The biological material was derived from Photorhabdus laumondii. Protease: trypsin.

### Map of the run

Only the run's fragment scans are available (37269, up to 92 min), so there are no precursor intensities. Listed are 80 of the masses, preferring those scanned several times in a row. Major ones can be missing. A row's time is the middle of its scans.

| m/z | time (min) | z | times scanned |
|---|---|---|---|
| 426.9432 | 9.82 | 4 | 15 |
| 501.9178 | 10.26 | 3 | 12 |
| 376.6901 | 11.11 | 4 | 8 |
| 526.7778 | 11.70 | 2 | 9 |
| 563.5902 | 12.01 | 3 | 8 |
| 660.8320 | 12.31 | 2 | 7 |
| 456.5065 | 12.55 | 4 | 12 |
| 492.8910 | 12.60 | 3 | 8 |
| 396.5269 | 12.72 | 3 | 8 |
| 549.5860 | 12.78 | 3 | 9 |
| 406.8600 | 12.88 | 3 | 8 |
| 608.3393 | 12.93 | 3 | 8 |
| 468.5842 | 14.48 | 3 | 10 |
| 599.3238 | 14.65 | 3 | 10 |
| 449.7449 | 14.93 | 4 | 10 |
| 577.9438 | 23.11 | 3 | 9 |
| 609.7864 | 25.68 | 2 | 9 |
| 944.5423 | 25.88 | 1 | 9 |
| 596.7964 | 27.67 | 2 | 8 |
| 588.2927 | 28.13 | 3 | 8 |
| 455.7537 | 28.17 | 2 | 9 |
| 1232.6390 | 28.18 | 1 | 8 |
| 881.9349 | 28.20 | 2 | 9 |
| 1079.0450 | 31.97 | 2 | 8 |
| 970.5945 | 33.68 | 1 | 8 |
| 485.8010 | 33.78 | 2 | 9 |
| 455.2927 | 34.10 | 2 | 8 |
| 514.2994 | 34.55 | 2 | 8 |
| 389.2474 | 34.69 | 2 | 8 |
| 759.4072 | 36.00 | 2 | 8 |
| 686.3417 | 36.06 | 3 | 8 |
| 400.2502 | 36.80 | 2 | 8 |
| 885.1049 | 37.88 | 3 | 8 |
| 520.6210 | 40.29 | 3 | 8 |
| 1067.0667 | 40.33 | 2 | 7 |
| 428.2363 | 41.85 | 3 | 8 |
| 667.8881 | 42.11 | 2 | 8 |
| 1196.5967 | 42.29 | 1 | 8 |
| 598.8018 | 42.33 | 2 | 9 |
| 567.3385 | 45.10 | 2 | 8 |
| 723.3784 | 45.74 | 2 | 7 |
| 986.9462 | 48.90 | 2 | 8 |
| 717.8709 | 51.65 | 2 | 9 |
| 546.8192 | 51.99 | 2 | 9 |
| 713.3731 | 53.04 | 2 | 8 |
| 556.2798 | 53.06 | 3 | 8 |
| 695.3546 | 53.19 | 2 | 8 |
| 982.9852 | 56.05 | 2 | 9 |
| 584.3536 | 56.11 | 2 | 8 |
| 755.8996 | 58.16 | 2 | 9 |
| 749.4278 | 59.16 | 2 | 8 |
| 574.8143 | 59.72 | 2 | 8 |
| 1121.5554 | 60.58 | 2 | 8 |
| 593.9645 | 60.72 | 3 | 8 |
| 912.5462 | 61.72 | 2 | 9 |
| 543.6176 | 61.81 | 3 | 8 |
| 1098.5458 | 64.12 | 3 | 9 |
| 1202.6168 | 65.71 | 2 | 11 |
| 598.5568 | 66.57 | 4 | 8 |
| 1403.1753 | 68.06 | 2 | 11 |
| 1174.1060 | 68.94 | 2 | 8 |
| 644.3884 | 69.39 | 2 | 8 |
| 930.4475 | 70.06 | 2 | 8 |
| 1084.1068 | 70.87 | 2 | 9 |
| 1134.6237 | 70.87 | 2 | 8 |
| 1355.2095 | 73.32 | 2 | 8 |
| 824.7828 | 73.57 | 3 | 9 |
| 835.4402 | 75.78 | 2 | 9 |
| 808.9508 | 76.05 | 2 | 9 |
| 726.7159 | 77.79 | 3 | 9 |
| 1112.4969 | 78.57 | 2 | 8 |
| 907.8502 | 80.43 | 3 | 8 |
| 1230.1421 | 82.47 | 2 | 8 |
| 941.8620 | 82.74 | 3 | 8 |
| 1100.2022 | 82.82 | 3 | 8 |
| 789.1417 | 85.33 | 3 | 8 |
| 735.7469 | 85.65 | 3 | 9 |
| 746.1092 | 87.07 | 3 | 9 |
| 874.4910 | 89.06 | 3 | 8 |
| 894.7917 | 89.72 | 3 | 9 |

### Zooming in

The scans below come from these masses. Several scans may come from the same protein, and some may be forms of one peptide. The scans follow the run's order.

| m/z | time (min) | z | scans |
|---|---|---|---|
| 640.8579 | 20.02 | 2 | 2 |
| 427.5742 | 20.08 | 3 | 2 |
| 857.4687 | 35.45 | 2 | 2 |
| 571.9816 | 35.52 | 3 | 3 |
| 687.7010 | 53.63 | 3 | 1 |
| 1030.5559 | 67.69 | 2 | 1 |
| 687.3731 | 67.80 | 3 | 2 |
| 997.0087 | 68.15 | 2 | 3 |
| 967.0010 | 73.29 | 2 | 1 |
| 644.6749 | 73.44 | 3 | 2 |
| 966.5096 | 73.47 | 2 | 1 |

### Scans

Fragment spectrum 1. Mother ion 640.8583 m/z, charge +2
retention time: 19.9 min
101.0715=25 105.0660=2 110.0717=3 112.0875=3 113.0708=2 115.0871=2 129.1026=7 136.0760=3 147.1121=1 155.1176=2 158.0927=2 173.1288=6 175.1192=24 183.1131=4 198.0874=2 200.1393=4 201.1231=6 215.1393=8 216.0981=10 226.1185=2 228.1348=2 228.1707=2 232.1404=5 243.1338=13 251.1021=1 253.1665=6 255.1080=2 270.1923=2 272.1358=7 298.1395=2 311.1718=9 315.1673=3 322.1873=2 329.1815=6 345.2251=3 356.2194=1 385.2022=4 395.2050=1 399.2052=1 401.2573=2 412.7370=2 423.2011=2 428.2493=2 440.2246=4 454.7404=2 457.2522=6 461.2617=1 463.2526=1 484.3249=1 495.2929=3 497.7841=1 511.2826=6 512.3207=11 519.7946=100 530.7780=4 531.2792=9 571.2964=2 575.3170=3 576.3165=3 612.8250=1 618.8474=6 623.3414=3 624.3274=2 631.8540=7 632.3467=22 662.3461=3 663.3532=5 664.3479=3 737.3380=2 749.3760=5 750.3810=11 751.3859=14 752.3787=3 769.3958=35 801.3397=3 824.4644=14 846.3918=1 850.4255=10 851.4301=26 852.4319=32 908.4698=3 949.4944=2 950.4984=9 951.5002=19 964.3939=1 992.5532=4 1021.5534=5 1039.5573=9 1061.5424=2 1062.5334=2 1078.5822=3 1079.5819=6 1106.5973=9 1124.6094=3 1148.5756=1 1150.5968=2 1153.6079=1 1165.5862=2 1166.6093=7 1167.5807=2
Interpreted peaks:
ion	m/z
y1 +R	175.12
y4 +PAN	457.25
y5 +N	571.30
y7 +PT	769.40
y7^2+	385.20
y8^2+ +R	463.25
y9^2+ +L	519.79
b2 +LE	243.13
b3 +L	356.22
b4 +R	512.32
b7 +PTN	824.46
b7^2+	412.74
b8^2+ +P	461.26
b9 +A	992.55
b10 +N	1106.60
y1-17	158.09
y2-17	272.14
y4-17	440.22
y7-18	751.39
y8-17	908.47
y8-17^2+	454.74
y9-17	1021.55
y9-17^2+	511.28
y10-17	1150.60
b4-17	495.29
a2	215.14
a4	484.32
precursor-18^2+	631.85
precursor-17^2+	632.35
int. TN-18	198.09
int. TN	216.10
int. LR	270.19
immonium R-17	112.09
y7-18 isotope	752.38
Peptide: LELRPTNPANR
Conf.: 0.99
Probable co-eluting peptide: ISQVTSSTEIGR, charge 2, m/z 639.34; its peaks: b2 201.12, y2 232.14, b3 329.18, y3 345.23, b4 428.25, y5 575.32, y6 662.35, y7 749.38, y8 850.43, y9 949.49

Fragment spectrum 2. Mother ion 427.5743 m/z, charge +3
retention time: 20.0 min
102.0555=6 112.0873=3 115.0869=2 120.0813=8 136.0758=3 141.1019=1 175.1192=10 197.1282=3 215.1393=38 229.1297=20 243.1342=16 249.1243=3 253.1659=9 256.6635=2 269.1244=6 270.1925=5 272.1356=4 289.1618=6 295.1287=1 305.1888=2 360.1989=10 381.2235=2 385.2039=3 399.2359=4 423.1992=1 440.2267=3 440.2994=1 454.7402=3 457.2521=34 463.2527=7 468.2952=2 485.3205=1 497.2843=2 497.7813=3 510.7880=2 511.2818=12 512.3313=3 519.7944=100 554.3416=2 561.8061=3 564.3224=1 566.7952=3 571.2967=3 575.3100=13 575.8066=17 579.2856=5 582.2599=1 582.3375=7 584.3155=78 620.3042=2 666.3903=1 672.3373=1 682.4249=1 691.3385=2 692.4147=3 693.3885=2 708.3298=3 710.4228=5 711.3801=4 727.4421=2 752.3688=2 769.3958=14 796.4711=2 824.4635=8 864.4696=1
The same neutral mass as scan 1, at another charge and at about the same time. The peaks in common include that scan's b7, y1, y4, y5, y7, y7^2+, y8^2+ and y9^2+.
Interpreted peaks:
ion	m/z
y1 +R	175.12
y2 +N	289.16
y3 +A	360.20
y4 +P	457.25
y4^2+	229.13
y5 +N	571.30
y6 +T	672.34
y7 +P	769.40
y7^2+	385.20
y8^2+ +R	463.25
y9^2+ +L	519.79
y10^2+ +E	584.32
b2 +LE	243.13
b4^2+ +LR	256.66
b5^2+ +P	305.19
b6 +T	710.42
b7 +N	824.46
y2-17	272.14
y4-17	440.23
y7-17	752.37
y8-17^2+	454.74
y9-18^2+	510.79
y9-17^2+	511.28
y10-18^2+	575.31
y10-17^2+	575.81
b6-18	692.41
b6-17	693.39
a2	215.14
a6	682.42
a7	796.47
int. LR	270.19
int. ELR-18	381.22
int. ELR	399.24
int. LRPT	468.30
immonium E	102.06
immonium R-17	112.09
Peptide: LELRPTNPANR
Conf.: 0.99

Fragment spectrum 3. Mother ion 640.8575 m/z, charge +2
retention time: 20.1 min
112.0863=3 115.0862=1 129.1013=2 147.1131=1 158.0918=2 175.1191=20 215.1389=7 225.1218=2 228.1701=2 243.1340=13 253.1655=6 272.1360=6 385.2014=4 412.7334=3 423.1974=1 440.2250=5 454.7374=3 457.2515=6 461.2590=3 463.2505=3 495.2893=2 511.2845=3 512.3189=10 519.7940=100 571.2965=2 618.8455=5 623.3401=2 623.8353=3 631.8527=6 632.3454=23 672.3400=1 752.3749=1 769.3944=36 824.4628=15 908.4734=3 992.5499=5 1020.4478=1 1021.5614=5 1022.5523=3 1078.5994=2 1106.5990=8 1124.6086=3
The same neutral mass as scan 2, at another charge and at about the same time. Shared peaks include that scan's y1, y4, y5, y6, y7, y7^2+, y8^2+ and y9^2+.
Interpreted peaks:
ion	m/z
y1 +R	175.12
y4 +PAN	457.25
y5 +N	571.30
y6 +T	672.34
y7 +P	769.39
y7^2+	385.20
y8^2+ +R	463.25
y9^2+ +L	519.79
b2 +LE	243.13
b4 +LR	512.32
b7 +PTN	824.46
b7^2+	412.73
b8^2+ +P	461.26
b9 +A	992.55
b10 +N	1106.60
y1-17	158.09
y2-17	272.14
y4-17	440.23
y7-17	752.37
y8-17	908.47
y8-17^2+	454.74
y9-17	1021.56
y9-17^2+	511.28
b2-18	225.12
b4-17	495.29
a2	215.14
a10	1078.60
precursor-18^2+	631.85
precursor-17^2+	632.35
immonium R-17	112.09
y9-17 isotope	1022.55
Peptide: LELRPTNPANR
Conf.: 0.99

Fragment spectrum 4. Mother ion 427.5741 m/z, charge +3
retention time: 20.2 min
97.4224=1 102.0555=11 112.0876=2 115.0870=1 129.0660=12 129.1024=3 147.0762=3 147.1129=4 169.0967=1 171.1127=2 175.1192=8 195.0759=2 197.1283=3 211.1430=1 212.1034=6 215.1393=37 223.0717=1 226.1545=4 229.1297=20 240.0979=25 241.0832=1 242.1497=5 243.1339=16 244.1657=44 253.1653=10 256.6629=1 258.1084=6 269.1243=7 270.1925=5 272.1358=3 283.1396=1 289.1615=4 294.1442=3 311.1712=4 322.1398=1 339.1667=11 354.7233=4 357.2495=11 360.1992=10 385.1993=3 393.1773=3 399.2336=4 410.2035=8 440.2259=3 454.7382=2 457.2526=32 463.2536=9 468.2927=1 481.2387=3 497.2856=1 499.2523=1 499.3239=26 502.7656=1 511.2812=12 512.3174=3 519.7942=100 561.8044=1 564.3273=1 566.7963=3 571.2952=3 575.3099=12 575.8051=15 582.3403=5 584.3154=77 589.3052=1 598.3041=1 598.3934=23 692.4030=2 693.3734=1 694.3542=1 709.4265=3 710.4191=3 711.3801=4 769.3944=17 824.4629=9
The same neutral mass as scan 3, in a different charge state and at about the same time. The peaks in common include that scan's b7, y1, y4, y5, y7, y7^2+, y8^2+ and y9^2+.
Interpreted peaks:
ion	m/z
y1 +R	175.12
y2 +N	289.16
y3 +A	360.20
y4 +P	457.25
y4^2+	229.13
y5 +N	571.30
y7 +PT	769.39
y7^2+	385.20
y8^2+ +R	463.25
y9^2+ +L	519.79
y10^2+ +E	584.32
b2 +LE	243.13
b4 +LR	512.32
b4^2+	256.66
b6 +PT	710.42
b7 +N	824.46
y2-17	272.14
y4-17	440.23
y8-17^2+	454.74
y9-17^2+	511.28
y10-18^2+	575.31
y10-17^2+	575.81
b6-18	692.40
a2	215.14
int. PA	169.10
int. NP	212.10
int. LR	270.19
int. NPA	283.14
int. ELR	399.23
int. PTNP	410.20
int. LRPT	468.29
int. PTNPA	481.24
immonium E	102.06
immonium R-17	112.09
Peptide: LELRPTNPANR
Conf.: 0.99

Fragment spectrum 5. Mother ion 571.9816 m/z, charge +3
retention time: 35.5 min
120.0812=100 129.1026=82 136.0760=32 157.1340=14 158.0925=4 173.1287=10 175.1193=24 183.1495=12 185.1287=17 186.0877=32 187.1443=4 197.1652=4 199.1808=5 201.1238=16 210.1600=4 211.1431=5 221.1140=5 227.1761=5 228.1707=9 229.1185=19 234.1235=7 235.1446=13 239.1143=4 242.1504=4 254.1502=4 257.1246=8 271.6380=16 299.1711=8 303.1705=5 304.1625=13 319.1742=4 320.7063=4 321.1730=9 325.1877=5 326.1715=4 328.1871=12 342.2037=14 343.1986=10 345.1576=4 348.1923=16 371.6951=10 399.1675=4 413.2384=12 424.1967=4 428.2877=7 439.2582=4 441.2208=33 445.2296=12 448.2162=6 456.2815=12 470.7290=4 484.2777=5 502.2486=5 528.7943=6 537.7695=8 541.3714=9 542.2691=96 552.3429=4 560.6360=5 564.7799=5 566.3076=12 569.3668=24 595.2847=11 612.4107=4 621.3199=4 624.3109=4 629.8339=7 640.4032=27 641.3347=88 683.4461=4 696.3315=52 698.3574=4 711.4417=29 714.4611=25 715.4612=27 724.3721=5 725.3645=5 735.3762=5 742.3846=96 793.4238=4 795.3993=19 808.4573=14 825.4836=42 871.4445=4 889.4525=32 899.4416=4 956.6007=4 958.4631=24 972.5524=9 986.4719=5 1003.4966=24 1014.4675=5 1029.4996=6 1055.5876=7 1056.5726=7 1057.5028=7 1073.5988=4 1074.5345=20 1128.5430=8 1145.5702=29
Interpreted peaks:
ion	m/z
y1 +R	175.12
y2 +E	304.16
y3 +H	441.22
y3^2+	221.11
y4 +T	542.27
y4^2+	271.64
y5 +V	641.33
y5^2+	321.17
y6 +T	742.38
y6^2+	371.70
y7 +F	889.45
y7^2+	445.23
y8 +N	1003.50
y8^2+	502.25
y9 +A	1074.53
y9^2+	537.77
y10 +A	1145.57
y11^2+ +I	629.83
y14^2+ +VDL	793.42
b2 +KV	228.17
b3 +D	343.20
b4 +L	456.28
b5 +I	569.37
b6 +A	640.40
b6^2+	320.71
b7 +A	711.44
b8 +N	825.48
b9 +F	972.55
b10 +T	1073.60
y1-17	158.09
y3-17	424.20
y5-17	624.31
y6-18	724.37
y6-17	725.36
y7-18	871.44
y8-17	986.47
y9-17	1057.50
y10-17	1128.54
y10-17^2+	564.78
y11-17^2+	621.32
y13-17^2+	735.38
b2-18	210.16
b2-17	211.14
b3-18	325.19
b3-17	326.17
b4-17	439.26
b5-17	552.34
b8-17	808.46
b10-18	1055.59
b10-17	1056.57
b10-17^2+	528.79
a4	428.29
a5	541.37
a6	612.41
a7	683.45
precursor-17^3+	566.31
int. IA-28	157.13
int. TV-28	173.13
int. IA	185.13
int. AN	186.09
int. LI-28	199.18
int. TV	201.12
int. LI	227.18
int. DL	229.12
int. TH	239.11
int. AAN	257.12
int. VDL	328.19
int. DLI	342.20
int. FTV	348.19
int. DLIA	413.24
immonium F	120.08
Peptide: KVDLIAANFTVTHER
Conf.: 0.99

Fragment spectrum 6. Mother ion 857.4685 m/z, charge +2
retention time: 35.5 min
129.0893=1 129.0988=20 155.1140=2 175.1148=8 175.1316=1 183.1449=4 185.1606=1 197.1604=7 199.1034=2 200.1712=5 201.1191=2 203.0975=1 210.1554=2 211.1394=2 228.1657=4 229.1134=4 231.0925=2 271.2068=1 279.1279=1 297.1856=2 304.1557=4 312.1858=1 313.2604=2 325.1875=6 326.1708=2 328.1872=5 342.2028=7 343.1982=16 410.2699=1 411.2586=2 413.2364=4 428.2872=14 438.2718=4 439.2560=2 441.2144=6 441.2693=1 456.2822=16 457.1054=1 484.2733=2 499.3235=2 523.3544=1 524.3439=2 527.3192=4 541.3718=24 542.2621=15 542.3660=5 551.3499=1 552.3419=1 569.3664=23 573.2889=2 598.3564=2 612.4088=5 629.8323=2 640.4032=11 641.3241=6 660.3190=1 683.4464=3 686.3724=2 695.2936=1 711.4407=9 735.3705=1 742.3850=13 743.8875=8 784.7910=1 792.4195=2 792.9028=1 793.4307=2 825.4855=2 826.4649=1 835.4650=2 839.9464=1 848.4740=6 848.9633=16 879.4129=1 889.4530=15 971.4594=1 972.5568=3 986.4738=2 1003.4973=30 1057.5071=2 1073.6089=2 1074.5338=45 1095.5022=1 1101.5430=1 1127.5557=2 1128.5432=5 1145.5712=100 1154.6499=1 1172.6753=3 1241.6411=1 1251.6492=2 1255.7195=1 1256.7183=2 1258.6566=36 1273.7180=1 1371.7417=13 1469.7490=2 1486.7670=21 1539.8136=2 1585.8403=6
Same neutral mass as scan 5, in a different charge state and at about the same time. The peaks in common include scan 5's b9, b10, y6, y7, y8, y9, y10 and y11^2+.
Interpreted peaks:
ion	m/z
y6	742.39
y7 +F	889.45
y8 +N	1003.50
y9 +A	1074.53
y10 +A	1145.57
y10^2+	573.29
y11 +I	1258.66
y11^2+	629.83
y12 +L	1371.74
y12^2+	686.37
y13 +D	1486.77
y13^2+	743.89
y14 +V	1585.84
b3 +KVD	343.20
b4 +L	456.28
b5 +I	569.37
b6 +A	640.40
b7 +A	711.44
b8 +N	825.49
b9 +F	972.56
b10 +T	1073.61
b11 +V	1172.68
b12 +T	1273.72
b14 +HE	1539.81
y8-17	986.47
y9-17	1057.51
y10-18	1127.56
y10-17	1128.54
y11-17	1241.64
y13-17	1469.75
y13-17^2+	735.37
b3-18	325.19
b3-17	326.17
b4-18	438.27
b4-17	439.26
b5-18	551.35
b5-17	552.34
b11-18	1154.65
a4	428.29
a5	541.37
a6	612.41
a7	683.45
precursor-17^2+	848.96
int. VDL	328.19
int. DLI	342.20
int. DLIA	413.24
int. VDLI	441.27
a5 isotope	542.37
Peptide: KVDLIAANFTVTHER
Conf.: 0.99

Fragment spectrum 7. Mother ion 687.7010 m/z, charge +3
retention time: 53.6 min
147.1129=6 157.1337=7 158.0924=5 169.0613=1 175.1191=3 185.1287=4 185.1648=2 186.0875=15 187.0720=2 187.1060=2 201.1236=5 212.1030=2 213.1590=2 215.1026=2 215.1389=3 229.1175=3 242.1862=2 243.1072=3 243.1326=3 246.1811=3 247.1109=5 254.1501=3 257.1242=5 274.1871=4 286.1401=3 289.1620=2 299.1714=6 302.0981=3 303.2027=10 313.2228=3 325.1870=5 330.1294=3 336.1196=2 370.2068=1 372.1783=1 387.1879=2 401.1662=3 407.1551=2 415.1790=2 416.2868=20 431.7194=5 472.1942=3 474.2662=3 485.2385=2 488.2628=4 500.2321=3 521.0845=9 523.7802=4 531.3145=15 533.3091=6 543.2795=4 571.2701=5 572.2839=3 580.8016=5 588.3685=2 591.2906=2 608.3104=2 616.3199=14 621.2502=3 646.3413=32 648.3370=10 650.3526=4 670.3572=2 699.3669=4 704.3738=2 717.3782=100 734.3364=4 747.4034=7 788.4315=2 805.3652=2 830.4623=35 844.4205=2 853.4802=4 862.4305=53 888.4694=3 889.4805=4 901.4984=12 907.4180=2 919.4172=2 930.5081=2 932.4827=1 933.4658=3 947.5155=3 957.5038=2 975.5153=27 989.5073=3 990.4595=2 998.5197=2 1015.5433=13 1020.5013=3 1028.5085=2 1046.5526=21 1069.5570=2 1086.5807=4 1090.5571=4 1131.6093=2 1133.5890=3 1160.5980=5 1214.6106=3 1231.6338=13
Interpreted peaks:
ion	m/z
y1 +K	147.11
y2 +V	246.18
y3 +G	303.20
y4 +L	416.29
y5 +D	531.31
y6 +N[+0.9840]	646.34
y7 +A	717.38
y8 +I	830.46
y9 +A	901.50
y10 +N	1015.54
y11 +A	1086.58
b2 +KL	242.19
b3 +A	313.22
b5 +GY	533.31
b6 +D	648.34
b7 +V	747.40
b8 +D	862.43
b8^2+	431.72
b9 +I	975.52
b9^2+	488.26
b10 +A	1046.55
b10^2+	523.78
b11 +N	1160.60
b11^2+	580.80
b12 +A	1231.63
b12^2+	616.32
y7-18	699.37
y10-17	998.52
y11-17	1069.56
b8-18	844.42
b9-18	957.50
b11-17^2+	572.28
b12-17	1214.61
a9	947.52
int. LA-28	157.13
int. AN-28	158.09
int. LA	185.13
int. AN	186.09
int. AN[+0.9840]	187.07
int. DV-28	187.11
int. DI-28	201.12
int. DV	215.10
int. DI	229.12
int. ANA	257.12
int. DLG	286.14
int. IAN	299.17
int. AN[+0.9840]D	302.10
int. DVD	330.13
int. GYD	336.12
int. IANA	370.21
int. N[+0.9840]DLG	401.17
int. AGYD	407.16
int. IAN[+0.9840]D	415.18
Peptide: KLAGYDVDIANAIAN[+0.9840]DLGVK
Conf.: 0.99

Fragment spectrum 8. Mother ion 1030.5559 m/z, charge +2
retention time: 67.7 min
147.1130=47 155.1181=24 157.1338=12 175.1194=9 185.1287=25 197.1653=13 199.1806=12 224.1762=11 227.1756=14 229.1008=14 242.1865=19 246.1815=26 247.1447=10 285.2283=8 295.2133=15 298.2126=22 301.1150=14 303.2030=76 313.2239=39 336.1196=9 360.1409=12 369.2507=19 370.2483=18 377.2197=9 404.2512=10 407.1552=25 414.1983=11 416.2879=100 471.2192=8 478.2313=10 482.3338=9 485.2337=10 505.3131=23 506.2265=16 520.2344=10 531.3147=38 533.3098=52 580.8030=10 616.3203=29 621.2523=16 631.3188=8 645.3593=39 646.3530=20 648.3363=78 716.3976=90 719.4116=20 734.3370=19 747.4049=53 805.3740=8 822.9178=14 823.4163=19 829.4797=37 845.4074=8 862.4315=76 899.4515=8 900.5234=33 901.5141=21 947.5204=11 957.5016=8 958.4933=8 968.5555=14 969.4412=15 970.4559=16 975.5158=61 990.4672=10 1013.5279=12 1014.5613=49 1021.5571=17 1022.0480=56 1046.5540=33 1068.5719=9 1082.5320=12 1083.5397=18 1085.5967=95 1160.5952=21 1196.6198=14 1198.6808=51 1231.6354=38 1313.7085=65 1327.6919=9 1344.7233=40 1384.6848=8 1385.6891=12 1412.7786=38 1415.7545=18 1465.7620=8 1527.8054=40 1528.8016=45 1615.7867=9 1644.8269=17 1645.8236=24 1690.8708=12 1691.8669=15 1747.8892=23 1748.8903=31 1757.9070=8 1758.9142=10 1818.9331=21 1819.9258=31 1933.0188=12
Compared with scan 7, this peptide measures about 0.98 Da lighter. The peaks in common include that scan's b11^2+, b12, b12^2+, y1, y2, y3, y4 and y5. Moved by the same mass: that scan's y6 to 645.36, y7 to 716.40, y8 to 829.48, y9 to 900.52, y10 to 1014.56.
Interpreted peaks:
ion	m/z
y1 +K	147.11
y2 +V	246.18
y3 +G	303.20
y4 +L	416.29
y5 +D	531.31
y6 +N	645.36
y7 +A	716.40
y8 +I	829.48
y9 +A	900.52
y10 +N	1014.56
y11 +A	1085.60
y12 +I	1198.68
y13 +D	1313.71
y14 +V	1412.78
y15 +D	1527.81
y16 +Y	1690.87
y17 +G	1747.89
y18 +A	1818.93
b2 +KL	242.19
b3 +A	313.22
b4 +G	370.25
b5 +Y	533.31
b6 +D	648.34
b7 +V	747.40
b8 +D	862.43
b9 +I	975.52
b10 +A	1046.55
b11 +N	1160.60
b11^2+	580.80
b12 +A	1231.64
b12^2+	616.32
b13 +I	1344.72
b14 +A	1415.75
b16 +ND	1644.83
b16^2+	822.92
b17 +L	1757.91
b19^2+ +GV	957.50
y11-17	1068.57
b2-18	224.18
b3-18	295.21
b8-17	845.41
b9-17	958.49
b13-17	1327.69
b18-17^2+	899.45
a3	285.23
a5	505.31
a7	719.41
a9	947.52
precursor-18^2+	1021.56
precursor-17^2+	1022.05
int. LA-28	157.13
int. LA	185.13
int. AND	301.12
int. GYD	336.12
int. AGYD	407.16
int. DIAN	414.20
y6 isotope	646.35
b16^2+ isotope	823.42
y9 isotope	901.51
y15 isotope	1528.80
b16 isotope	1645.82
y16 isotope	1691.87
y17 isotope	1748.89
b17 isotope	1758.91
y18 isotope	1819.93
Peptide: KLAGYDVDIANAIANDLGVK
Conf.: 0.99

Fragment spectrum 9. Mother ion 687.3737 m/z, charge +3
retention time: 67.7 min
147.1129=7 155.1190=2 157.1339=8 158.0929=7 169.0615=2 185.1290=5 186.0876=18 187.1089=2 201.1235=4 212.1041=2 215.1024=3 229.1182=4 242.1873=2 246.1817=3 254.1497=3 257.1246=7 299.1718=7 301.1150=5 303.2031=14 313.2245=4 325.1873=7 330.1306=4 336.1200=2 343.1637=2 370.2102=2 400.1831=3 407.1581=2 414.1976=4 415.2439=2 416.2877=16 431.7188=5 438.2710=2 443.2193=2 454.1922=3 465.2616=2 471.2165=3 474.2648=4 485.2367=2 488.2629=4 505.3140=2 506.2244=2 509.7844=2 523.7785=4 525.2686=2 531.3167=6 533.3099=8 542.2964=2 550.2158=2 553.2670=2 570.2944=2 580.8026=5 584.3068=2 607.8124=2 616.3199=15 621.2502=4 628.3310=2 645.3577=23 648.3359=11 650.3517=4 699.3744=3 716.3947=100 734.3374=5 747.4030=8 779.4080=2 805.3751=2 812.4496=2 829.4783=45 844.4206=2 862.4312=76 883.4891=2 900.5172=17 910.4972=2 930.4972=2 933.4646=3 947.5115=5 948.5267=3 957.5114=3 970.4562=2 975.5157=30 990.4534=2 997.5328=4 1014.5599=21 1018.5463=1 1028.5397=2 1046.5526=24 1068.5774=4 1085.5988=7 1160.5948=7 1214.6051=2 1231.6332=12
The same neutral mass as scan 8, at another charge and at about the same time. Shared peaks include scan 8's y4, y5, y6, y7, y8, y9, y10 and y11.
Interpreted peaks:
ion	m/z
y1 +K	147.11
y2 +V	246.18
y3 +G	303.20
y4 +L	416.29
y5 +D	531.32
y6 +N	645.36
y7 +A	716.39
y8 +I	829.48
y8^2+	415.24
y9 +A	900.52
y10 +N	1014.56
y11 +A	1085.60
b2 +KL	242.19
b3 +A	313.22
b5 +GY	533.31
b6 +D	648.34
b7 +V	747.40
b8 +D	862.43
b8^2+	431.72
b9 +I	975.52
b9^2+	488.26
b10 +A	1046.55
b10^2+	523.78
b11 +N	1160.59
b11^2+	580.80
b12 +A	1231.63
b12^2+	616.32
b19^2+	957.51
y6-17	628.33
y7-17	699.37
y8-17	812.45
y9-17	883.49
y10-17	997.53
y11-17	1068.58
b8-18	844.42
b10-18	1028.54
b12-17	1214.61
b12-17^2+	607.81
a5	505.31
a9	947.51
a10	1018.55
int. LA-28	157.13
int. AN-28	158.09
int. LA	185.13
int. AN	186.09
int. DV-28	187.11
int. DI-28	201.12
int. DV	215.10
int. DI	229.12
int. ANA	257.12
int. IAN	299.17
int. AND	301.12
int. DVD	330.13
int. GYD	336.12
int. NDL	343.16
int. IANA	370.21
int. NDLG	400.18
int. AGYD	407.16
int. DIAN	414.20
int. DVDI	443.22
a9 isotope	948.53
Peptide: KLAGYDVDIANAIANDLGVK
Conf.: 0.99

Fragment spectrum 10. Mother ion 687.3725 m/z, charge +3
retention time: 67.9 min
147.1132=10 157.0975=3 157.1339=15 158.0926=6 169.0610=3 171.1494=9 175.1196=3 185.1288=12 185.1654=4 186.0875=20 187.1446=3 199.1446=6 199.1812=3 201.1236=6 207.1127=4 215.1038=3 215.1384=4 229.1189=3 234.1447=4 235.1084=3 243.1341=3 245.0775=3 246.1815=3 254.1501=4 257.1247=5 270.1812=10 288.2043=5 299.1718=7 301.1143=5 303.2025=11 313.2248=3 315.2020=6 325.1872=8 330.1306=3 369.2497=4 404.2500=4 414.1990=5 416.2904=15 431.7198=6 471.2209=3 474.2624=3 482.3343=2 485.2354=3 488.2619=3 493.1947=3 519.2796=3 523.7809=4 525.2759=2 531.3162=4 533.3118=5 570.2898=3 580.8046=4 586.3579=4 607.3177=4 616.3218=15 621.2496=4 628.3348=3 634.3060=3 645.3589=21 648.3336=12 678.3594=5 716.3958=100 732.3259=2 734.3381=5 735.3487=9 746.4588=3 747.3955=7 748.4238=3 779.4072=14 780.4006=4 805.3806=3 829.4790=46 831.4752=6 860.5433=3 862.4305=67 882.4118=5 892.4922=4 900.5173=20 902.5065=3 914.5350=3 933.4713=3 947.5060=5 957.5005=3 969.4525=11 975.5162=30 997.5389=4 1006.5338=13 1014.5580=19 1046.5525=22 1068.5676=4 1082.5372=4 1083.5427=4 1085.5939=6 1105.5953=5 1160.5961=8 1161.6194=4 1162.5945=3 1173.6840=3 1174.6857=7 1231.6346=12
Same neutral mass as scan 8, in a different charge state and at about the same time. Recurring here: that scan's y4, y5, y6, y7, y8, y9, y10 and y11.
Interpreted peaks:
ion	m/z
y1 +K	147.11
y2 +V	246.18
y3 +G	303.20
y4 +L	416.29
y5 +D	531.32
y6 +N	645.36
y7 +A	716.40
y8 +I	829.48
y9 +A	900.52
y10 +N	1014.56
y11 +A	1085.59
b3 +KLA	313.22
b5 +GY	533.31
b6 +D	648.33
b8 +VD	862.43
b8^2+	431.72
b9 +I	975.52
b9^2+	488.26
b10 +A	1046.55
b10^2+	523.78
b11 +N	1160.60
b11^2+	580.80
b12 +A	1231.63
b12^2+	616.32
b19^2+	957.50
y6-17	628.33
y10-17	997.54
y11-17	1068.57
b12-18^2+	607.32
int. GV	157.10
int. AN-28	158.09
int. AN	186.09
int. DI-28	201.12
int. DV	215.10
int. DI	229.12
int. ANA	257.12
int. LGV	270.18
int. IAN	299.17
int. AND	301.11
int. DVD	330.13
int. DIAN	414.20
int. YDVD	493.19
Peptide: KLAGYDVDIANAIANDLGVK
Conf.: 0.99
Probable co-eluting peptide: ALMETEGMIISFTDDGISK, charge 3, m/z 686.67; its peaks: b2 185.13, y2 234.14, y4 404.25, y5 519.28, y6 634.31, b7 732.33, y7 735.35, y8 882.41, y9 969.45, y10 1082.54

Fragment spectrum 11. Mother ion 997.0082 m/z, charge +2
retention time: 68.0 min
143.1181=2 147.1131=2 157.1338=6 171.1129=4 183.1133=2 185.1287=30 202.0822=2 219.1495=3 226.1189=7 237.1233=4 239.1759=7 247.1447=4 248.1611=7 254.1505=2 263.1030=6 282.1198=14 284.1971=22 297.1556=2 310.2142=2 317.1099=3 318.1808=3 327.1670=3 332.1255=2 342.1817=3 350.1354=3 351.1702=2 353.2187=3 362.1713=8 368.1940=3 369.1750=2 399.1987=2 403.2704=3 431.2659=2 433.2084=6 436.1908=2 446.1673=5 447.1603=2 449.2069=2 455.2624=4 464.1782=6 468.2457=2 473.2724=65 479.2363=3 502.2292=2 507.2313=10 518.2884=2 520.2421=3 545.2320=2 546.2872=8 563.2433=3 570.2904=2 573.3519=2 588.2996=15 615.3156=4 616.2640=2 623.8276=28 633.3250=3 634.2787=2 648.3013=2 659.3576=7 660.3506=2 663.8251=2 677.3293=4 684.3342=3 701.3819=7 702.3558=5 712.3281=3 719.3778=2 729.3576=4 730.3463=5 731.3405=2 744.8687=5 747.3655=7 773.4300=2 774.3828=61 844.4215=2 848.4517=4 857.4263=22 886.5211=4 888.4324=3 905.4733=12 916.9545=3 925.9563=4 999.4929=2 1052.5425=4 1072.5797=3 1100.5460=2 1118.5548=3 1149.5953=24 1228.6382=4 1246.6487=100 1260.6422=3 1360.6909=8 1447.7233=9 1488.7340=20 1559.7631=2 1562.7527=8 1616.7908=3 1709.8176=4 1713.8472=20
Interpreted peaks:
ion	m/z
y1 +K	147.11
y2 +T	248.16
y4 +PQ	473.27
y5 +D	588.30
y6 +I	701.38
y7 +F	848.45
y8 +G	905.47
y9 +F	1052.54
y10 +P	1149.60
y11 +P	1246.65
y11^2+	623.83
y12 +N	1360.69
y13 +S	1447.72
y14 +D	1562.75
y15 +F	1709.82
b2 +IA	185.13
b3 +V	284.20
b4 +F	431.27
b5 +D	546.29
b6 +S	633.33
b7 +N	747.37
b8 +P	844.42
y4-18	455.26
y5-18	570.29
y11-18	1228.64
b6-18	615.32
b7-18	729.36
b7-17	730.35
a2	157.13
a4	403.27
a7	719.38
int. AV-28	143.12
int. AV	171.11
int. SN	202.08
int. VF-28	219.15
int. PQ	226.12
int. VF	247.14
int. FD	263.10
int. DSN	317.11
int. AVF	318.18
int. PQT	327.17
int. FDS-18	332.13
int. PPF	342.18
int. FDS	350.14
int. VFD	362.17
int. PPFG	399.20
int. AVFD	433.21
int. VFDS	449.21
int. FDSN	464.18
int. PPFGFI	659.36
int. PFGFID	677.33
int. PPFGFI isotope	660.35
b7-17 isotope	731.34
Peptide: IAVFDSNPPFGFIDPQTK
Conf.: 0.99
Probable co-eluting peptide: SGHPGAPMGMADIAEVLWR, charge 2, m/z 997.98; its peaks: b3 282.12, b5 436.19, b6 507.23, y4 573.35, y6 773.43, y7 886.52, y9 1072.58, y11 1260.64, y13 1488.73, y14 1559.76, y15 1616.79, y16 1713.85

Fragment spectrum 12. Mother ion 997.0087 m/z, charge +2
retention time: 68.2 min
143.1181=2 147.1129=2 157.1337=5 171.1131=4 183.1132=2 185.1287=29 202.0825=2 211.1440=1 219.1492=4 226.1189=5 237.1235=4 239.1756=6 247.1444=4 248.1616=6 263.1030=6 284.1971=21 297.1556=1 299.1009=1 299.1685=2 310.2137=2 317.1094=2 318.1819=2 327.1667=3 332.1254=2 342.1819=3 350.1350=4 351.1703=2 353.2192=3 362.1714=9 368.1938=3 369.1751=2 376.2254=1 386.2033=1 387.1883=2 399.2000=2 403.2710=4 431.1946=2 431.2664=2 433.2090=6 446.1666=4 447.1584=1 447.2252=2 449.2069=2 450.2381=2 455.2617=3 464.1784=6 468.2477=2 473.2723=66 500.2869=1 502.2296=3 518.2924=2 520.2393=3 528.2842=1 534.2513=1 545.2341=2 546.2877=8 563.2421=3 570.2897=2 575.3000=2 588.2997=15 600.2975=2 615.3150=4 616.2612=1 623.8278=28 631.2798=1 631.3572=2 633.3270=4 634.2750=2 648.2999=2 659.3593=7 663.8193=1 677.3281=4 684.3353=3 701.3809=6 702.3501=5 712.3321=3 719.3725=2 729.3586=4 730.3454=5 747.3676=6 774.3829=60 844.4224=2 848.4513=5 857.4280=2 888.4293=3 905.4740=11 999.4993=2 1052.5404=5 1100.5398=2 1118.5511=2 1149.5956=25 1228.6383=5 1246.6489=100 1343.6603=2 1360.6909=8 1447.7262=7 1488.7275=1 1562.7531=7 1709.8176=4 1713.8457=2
The same precursor as scan 11 and at about the same time. Recurring here: scan 11's y9, y10, y11, y11^2+, y12, y13, y14 and y15.
Interpreted peaks:
ion	m/z
y1 +K	147.11
y2 +T	248.16
y4 +PQ	473.27
y5 +D	588.30
y6 +I	701.38
y7 +F	848.45
y8 +G	905.47
y9 +F	1052.54
y10 +P	1149.60
y10^2+	575.30
y11 +P	1246.65
y11^2+	623.83
y12 +N	1360.69
y13 +S	1447.73
y14 +D	1562.75
y15 +F	1709.82
b2 +IA	185.13
b3 +V	284.20
b4 +F	431.27
b5 +D	546.29
b6 +S	633.33
b7 +N	747.37
b8 +P	844.42
y4-18	455.26
y5-18	570.29
y11-18	1228.64
y12-17	1343.66
b5-18	528.28
b6-18	615.32
b7-18	729.36
b7-17	730.35
a2	157.13
a4	403.27
a5	518.29
a7	719.37
int. AV-28	143.12
int. AV	171.11
int. SN	202.08
int. VF-28	219.15
int. PQ	226.12
int. VF	247.14
int. FD	263.10
int. DSN-18	299.10
int. DSN	317.11
int. AVF	318.18
int. PQT	327.17
int. FDS-18	332.13
int. PPF	342.18
int. FDS	350.14
int. VFD	362.17
int. PPFG	399.20
int. AVFD	433.21
int. VFDS	449.21
int. FDSN	464.18
int. PPFGFI	659.36
int. PFGFID	677.33
Peptide: IAVFDSNPPFGFIDPQTK
Conf.: 0.99

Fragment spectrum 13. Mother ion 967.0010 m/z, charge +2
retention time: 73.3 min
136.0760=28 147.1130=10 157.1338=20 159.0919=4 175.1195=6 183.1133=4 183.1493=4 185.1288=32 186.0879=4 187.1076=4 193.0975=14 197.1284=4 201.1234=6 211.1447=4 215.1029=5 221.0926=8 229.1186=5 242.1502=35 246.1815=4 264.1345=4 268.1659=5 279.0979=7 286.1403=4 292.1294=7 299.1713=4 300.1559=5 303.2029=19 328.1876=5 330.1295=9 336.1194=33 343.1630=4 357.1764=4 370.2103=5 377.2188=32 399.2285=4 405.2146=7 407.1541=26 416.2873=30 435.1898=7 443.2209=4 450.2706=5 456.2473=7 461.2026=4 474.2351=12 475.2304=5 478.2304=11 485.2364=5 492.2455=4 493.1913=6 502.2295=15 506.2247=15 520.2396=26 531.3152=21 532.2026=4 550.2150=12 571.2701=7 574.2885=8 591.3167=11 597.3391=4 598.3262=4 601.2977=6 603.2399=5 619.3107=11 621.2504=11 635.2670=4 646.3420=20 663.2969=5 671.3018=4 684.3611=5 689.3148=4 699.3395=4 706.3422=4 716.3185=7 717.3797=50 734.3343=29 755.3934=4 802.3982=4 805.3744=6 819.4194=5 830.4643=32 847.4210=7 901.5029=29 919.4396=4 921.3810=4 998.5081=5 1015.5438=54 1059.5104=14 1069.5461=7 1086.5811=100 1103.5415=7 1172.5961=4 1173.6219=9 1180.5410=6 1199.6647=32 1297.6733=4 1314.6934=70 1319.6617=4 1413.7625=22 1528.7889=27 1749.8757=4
Relative to scan 7, the neutral mass is about 128.09 Da lighter. The peaks in common include scan 7's y4, y5, y6, y7, y8, y9, y10 and y11. Moved by the same mass: that scan's b3 to 185.13 (b2 here), b5 to 405.21 (b4 here), b6 to 520.24 (b5 here), b7 to 619.31 (b6 here), b8 to 734.33 (b7 here).
Interpreted peaks:
ion	m/z
y1 +K	147.11
y2 +V	246.18
y3 +G	303.20
y4 +L	416.29
y5 +D	531.32
y6 +N[+0.9840]	646.34
y7 +A	717.38
y8 +I	830.46
y9 +A	901.50
y10 +N	1015.54
y11 +A	1086.58
y12 +I	1199.66
y13 +D	1314.69
y14 +V	1413.76
y15 +D	1528.79
b2 +LA	185.13
b3 +G	242.15
b4 +Y	405.21
b5 +D	520.24
b6 +V	619.31
b7 +D	734.33
b8 +I	847.42
b11 +ANA	1103.54
y10-17	998.51
y11-17	1069.55
y13-17	1297.67
b5-18	502.23
b6-18	601.30
a2	157.13
a4	377.22
a5	492.25
a6	591.32
a7	706.34
a8	819.42
int. AN	186.09
int. DV-28	187.11
int. GY-28	193.10
int. DI-28	201.12
int. DV	215.10
int. GY	221.09
int. DI	229.12
int. YD	279.10
int. DLG	286.14
int. AGY	292.13
int. IAN	299.17
int. DIA	300.16
int. VDI	328.19
int. DVD	330.13
int. GYD	336.12
int. IANA	370.21
int. VDIA	399.23
int. AGYD	407.15
int. GYDV	435.19
int. DVDI	443.22
int. YDVD	493.19
immonium Y	136.08
Peptide: LAGYDVDIANAIAN[+0.9840]DLGVK
Conf.: 0.99

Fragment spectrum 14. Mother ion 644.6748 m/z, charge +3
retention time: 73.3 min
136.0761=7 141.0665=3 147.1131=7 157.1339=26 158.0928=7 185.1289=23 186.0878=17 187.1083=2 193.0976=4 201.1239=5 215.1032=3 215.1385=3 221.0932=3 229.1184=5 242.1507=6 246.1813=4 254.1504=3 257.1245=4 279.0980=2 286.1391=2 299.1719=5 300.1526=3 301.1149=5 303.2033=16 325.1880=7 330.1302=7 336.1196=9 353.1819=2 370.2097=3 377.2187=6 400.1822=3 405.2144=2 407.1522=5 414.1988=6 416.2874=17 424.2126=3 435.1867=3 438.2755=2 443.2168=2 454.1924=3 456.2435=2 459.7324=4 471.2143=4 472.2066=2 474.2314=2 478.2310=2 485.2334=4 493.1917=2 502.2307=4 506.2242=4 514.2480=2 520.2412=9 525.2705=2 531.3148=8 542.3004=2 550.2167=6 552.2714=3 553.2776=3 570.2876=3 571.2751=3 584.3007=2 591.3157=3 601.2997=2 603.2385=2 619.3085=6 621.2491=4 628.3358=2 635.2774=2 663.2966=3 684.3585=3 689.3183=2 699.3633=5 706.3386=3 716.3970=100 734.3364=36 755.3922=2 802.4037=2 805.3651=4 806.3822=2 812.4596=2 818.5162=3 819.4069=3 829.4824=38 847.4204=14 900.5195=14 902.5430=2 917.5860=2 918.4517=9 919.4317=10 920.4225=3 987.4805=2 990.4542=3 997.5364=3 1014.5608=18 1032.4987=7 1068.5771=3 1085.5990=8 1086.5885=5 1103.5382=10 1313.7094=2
Compared with scan 13, this peptide measures about 0.98 Da lighter. Shared peaks include scan 13's b7, b8, b11, y1, y2, y3, y4 and y5. Shifted by that mass: scan 13's y7 to 716.40, y8 to 829.48, y9 to 900.52, y10 to 1014.56, y11 to 1085.60.
Interpreted peaks:
ion	m/z
y1 +K	147.11
y2 +V	246.18
y3 +G	303.20
y4 +L	416.29
y5 +D	531.31
y7 +AN	716.40
y8 +I	829.48
y9 +A	900.52
y10 +N	1014.56
y11 +A	1085.60
y13 +DI	1313.71
b2 +LA	185.13
b3 +G	242.15
b4 +Y	405.21
b5 +D	520.24
b6 +V	619.31
b7 +D	734.34
b8 +I	847.42
b9 +A	918.45
b10 +N	1032.50
b11 +A	1103.54
y6-17	628.34
y7-17	699.36
y8-17	812.46
y10-17	997.54
y11-17	1068.58
b5-18	502.23
b6-18	601.30
a2	157.13
a4	377.22
a6	591.32
a7	706.34
int. AN-28	158.09
int. AN	186.09
int. DV-28	187.11
int. GY-28	193.10
int. DI-28	201.12
int. DV	215.10
int. GY	221.09
int. DI	229.12
int. ANA	257.12
int. YD	279.10
int. DLG	286.14
int. IAN	299.17
int. DIA	300.15
int. AND	301.11
int. DVD	330.13
int. GYD	336.12
int. IANA	370.21
int. NDLG	400.18
int. AGYD	407.15
int. DIAN	414.20
int. GYDV	435.19
int. DVDI	443.22
int. YDVD	493.19
immonium Y	136.08
y11 isotope	1086.59
Peptide: LAGYDVDIANAIANDLGVK
Conf.: 0.99

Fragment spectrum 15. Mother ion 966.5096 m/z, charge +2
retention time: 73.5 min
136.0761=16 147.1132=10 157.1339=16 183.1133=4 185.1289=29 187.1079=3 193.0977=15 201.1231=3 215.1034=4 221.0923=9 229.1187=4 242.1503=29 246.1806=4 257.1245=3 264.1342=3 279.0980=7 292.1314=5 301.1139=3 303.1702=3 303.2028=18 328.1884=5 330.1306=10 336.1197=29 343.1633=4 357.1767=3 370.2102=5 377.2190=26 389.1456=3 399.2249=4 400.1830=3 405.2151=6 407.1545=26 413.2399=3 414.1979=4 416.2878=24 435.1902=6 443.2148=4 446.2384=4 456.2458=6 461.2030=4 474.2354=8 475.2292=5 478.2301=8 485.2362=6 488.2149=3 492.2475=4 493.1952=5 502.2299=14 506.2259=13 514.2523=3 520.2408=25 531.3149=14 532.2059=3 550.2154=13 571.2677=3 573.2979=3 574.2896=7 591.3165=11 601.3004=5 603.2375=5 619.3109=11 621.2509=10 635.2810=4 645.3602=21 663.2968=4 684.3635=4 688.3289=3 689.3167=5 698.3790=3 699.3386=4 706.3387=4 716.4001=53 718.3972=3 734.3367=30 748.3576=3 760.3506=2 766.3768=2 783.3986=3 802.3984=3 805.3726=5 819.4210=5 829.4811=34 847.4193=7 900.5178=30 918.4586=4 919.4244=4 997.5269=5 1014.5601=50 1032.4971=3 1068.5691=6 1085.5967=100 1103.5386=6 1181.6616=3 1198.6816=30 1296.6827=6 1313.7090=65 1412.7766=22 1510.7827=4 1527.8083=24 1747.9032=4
The same neutral mass as scan 14, in a different charge state and at about the same time. Shared peaks include that scan's y4, y5, y7, y8, y9, y10, y11 and y13.
Interpreted peaks:
ion	m/z
y1 +K	147.11
y2 +V	246.18
y3 +G	303.20
y4 +L	416.29
y5 +D	531.31
y6 +N	645.36
y7 +A	716.40
y8 +I	829.48
y9 +A	900.52
y10 +N	1014.56
y11 +A	1085.60
y12 +I	1198.68
y13 +D	1313.71
y14 +V	1412.78
y15 +D	1527.81
y17 +GY	1747.90
b2 +LA	185.13
b3 +G	242.15
b4 +Y	405.22
b5 +D	520.24
b6 +V	619.31
b7 +D	734.34
b8 +I	847.42
b9 +A	918.46
b10 +N	1032.50
b11 +A	1103.54
y7-18	698.38
y10-17	997.53
y11-17	1068.57
y12-17	1181.66
y13-17	1296.68
y15-17	1510.78
b5-18	502.23
b6-18	601.30
a2	157.13
a4	377.22
a5	492.25
a6	591.32
a7	706.34
a8	819.42
int. DV-28	187.11
int. GY-28	193.10
int. DI-28	201.12
int. DV	215.10
int. GY	221.09
int. DI	229.12
int. ANA	257.12
int. YD	279.10
int. AGY	292.13
int. AND	301.11
int. VDI	328.19
int. DVD	330.13
int. GYD	336.12
int. NDL	343.16
int. IANA	370.21
int. VDIA	399.22
int. NDLG	400.18
int. AGYD	407.15
int. DIAN	414.20
int. GYDV	435.19
int. DVDI	443.21
int. YDVD	493.20
immonium Y	136.08
Peptide: LAGYDVDIANAIANDLGVK
Conf.: 0.99

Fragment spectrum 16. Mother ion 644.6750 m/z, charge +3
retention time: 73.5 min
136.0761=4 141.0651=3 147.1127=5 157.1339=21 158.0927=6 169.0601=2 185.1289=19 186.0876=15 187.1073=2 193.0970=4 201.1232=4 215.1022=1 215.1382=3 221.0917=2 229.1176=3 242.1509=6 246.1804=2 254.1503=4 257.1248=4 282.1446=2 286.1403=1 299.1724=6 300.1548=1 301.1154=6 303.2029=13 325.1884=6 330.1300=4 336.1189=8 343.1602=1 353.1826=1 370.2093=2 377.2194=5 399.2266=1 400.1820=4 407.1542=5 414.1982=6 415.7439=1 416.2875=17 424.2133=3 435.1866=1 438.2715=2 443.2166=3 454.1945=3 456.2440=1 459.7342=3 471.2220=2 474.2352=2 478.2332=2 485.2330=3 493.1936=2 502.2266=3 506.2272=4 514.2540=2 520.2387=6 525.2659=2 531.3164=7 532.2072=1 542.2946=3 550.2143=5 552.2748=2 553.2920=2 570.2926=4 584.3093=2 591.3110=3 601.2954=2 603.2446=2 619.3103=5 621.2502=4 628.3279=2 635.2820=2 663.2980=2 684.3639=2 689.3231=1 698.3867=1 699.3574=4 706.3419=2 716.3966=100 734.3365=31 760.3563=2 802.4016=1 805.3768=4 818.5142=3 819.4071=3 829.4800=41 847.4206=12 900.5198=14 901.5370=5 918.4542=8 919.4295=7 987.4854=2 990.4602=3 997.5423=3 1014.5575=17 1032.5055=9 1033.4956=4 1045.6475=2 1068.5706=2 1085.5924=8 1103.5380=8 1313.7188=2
Same precursor as scan 14 and at about the same time. Recurring here: scan 14's y4, y5, y7, y8, y9, y10, y11 and y13.
Interpreted peaks:
ion	m/z
y1 +K	147.11
y2 +V	246.18
y3 +G	303.20
y4 +L	416.29
y5 +D	531.32
y7 +AN	716.40
y8 +I	829.48
y9 +A	900.52
y10 +N	1014.56
y11 +A	1085.59
y13 +DI	1313.72
b2 +LA	185.13
b3 +G	242.15
b5 +YD	520.24
b6 +V	619.31
b7 +D	734.34
b8 +I	847.42
b9 +A	918.45
b10 +N	1032.51
b11 +A	1103.54
y6-17	628.33
y7-18	698.39
y10-17	997.54
y11-17	1068.57
b5-18	502.23
b6-18	601.30
a2	157.13
a6	591.31
a7	706.34
int. AN-28	158.09
int. AN	186.09
int. DV-28	187.11
int. GY-28	193.10
int. DI-28	201.12
int. DV	215.10
int. GY	221.09
int. DI	229.12
int. ANA	257.12
int. DLG	286.14
int. IAN	299.17
int. DIA	300.15
int. AND	301.12
int. DVD	330.13
int. GYD	336.12
int. NDL	343.16
int. IANA	370.21
int. VDIA	399.23
int. NDLG	400.18
int. AGYD	407.15
int. DIAN	414.20
int. GYDV	435.19
int. DVDI	443.22
int. YDVD	493.19
immonium Y	136.08
y9 isotope	901.54
b10 isotope	1033.50
Peptide: LAGYDVDIANAIANDLGVK
Conf.: 0.99

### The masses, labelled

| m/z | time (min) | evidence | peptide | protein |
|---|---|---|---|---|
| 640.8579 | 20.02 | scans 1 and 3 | LELRPTNPANR | Transporter substrate-binding domain-containing protein (A0A6L9JT05) |
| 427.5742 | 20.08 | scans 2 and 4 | LELRPTNPANR | Transporter substrate-binding domain-containing protein (A0A6L9JT05) |
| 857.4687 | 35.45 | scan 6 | KVDLIAANFTVTHER | Transporter substrate-binding domain-containing protein (A0A6L9JT05) |
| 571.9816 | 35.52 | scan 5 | KVDLIAANFTVTHER | Transporter substrate-binding domain-containing protein (A0A6L9JT05) |
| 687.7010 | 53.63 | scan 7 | KLAGYDVDIANAIAN[+0.9840]DLGVK | Transporter substrate-binding domain-containing protein (A0A6L9JT05) |
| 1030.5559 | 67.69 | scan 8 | KLAGYDVDIANAIANDLGVK | Transporter substrate-binding domain-containing protein (A0A6L9JT05) |
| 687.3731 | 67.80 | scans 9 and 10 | KLAGYDVDIANAIANDLGVK | Transporter substrate-binding domain-containing protein (A0A6L9JT05) |
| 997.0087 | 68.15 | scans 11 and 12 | IAVFDSNPPFGFIDPQTK | Transporter substrate-binding domain-containing protein (A0A6L9JT05) |
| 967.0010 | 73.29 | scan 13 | LAGYDVDIANAIAN[+0.9840]DLGVK | Transporter substrate-binding domain-containing protein (A0A6L9JT05) |
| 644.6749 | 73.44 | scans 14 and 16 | LAGYDVDIANAIANDLGVK | Transporter substrate-binding domain-containing protein (A0A6L9JT05) |
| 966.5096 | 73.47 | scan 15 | LAGYDVDIANAIANDLGVK | Transporter substrate-binding domain-containing protein (A0A6L9JT05) |

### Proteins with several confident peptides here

- Scans 1, 2, 3, 4, 5, 6, 7, 8, 9, 10, 11, 12, 13, 14, 15 and 16: 5 peptides of Transporter substrate-binding domain-containing protein (GPY51_18500, A0A6L9JT05). These scans cover residues 37-85 and 93-107 of its 278 residues.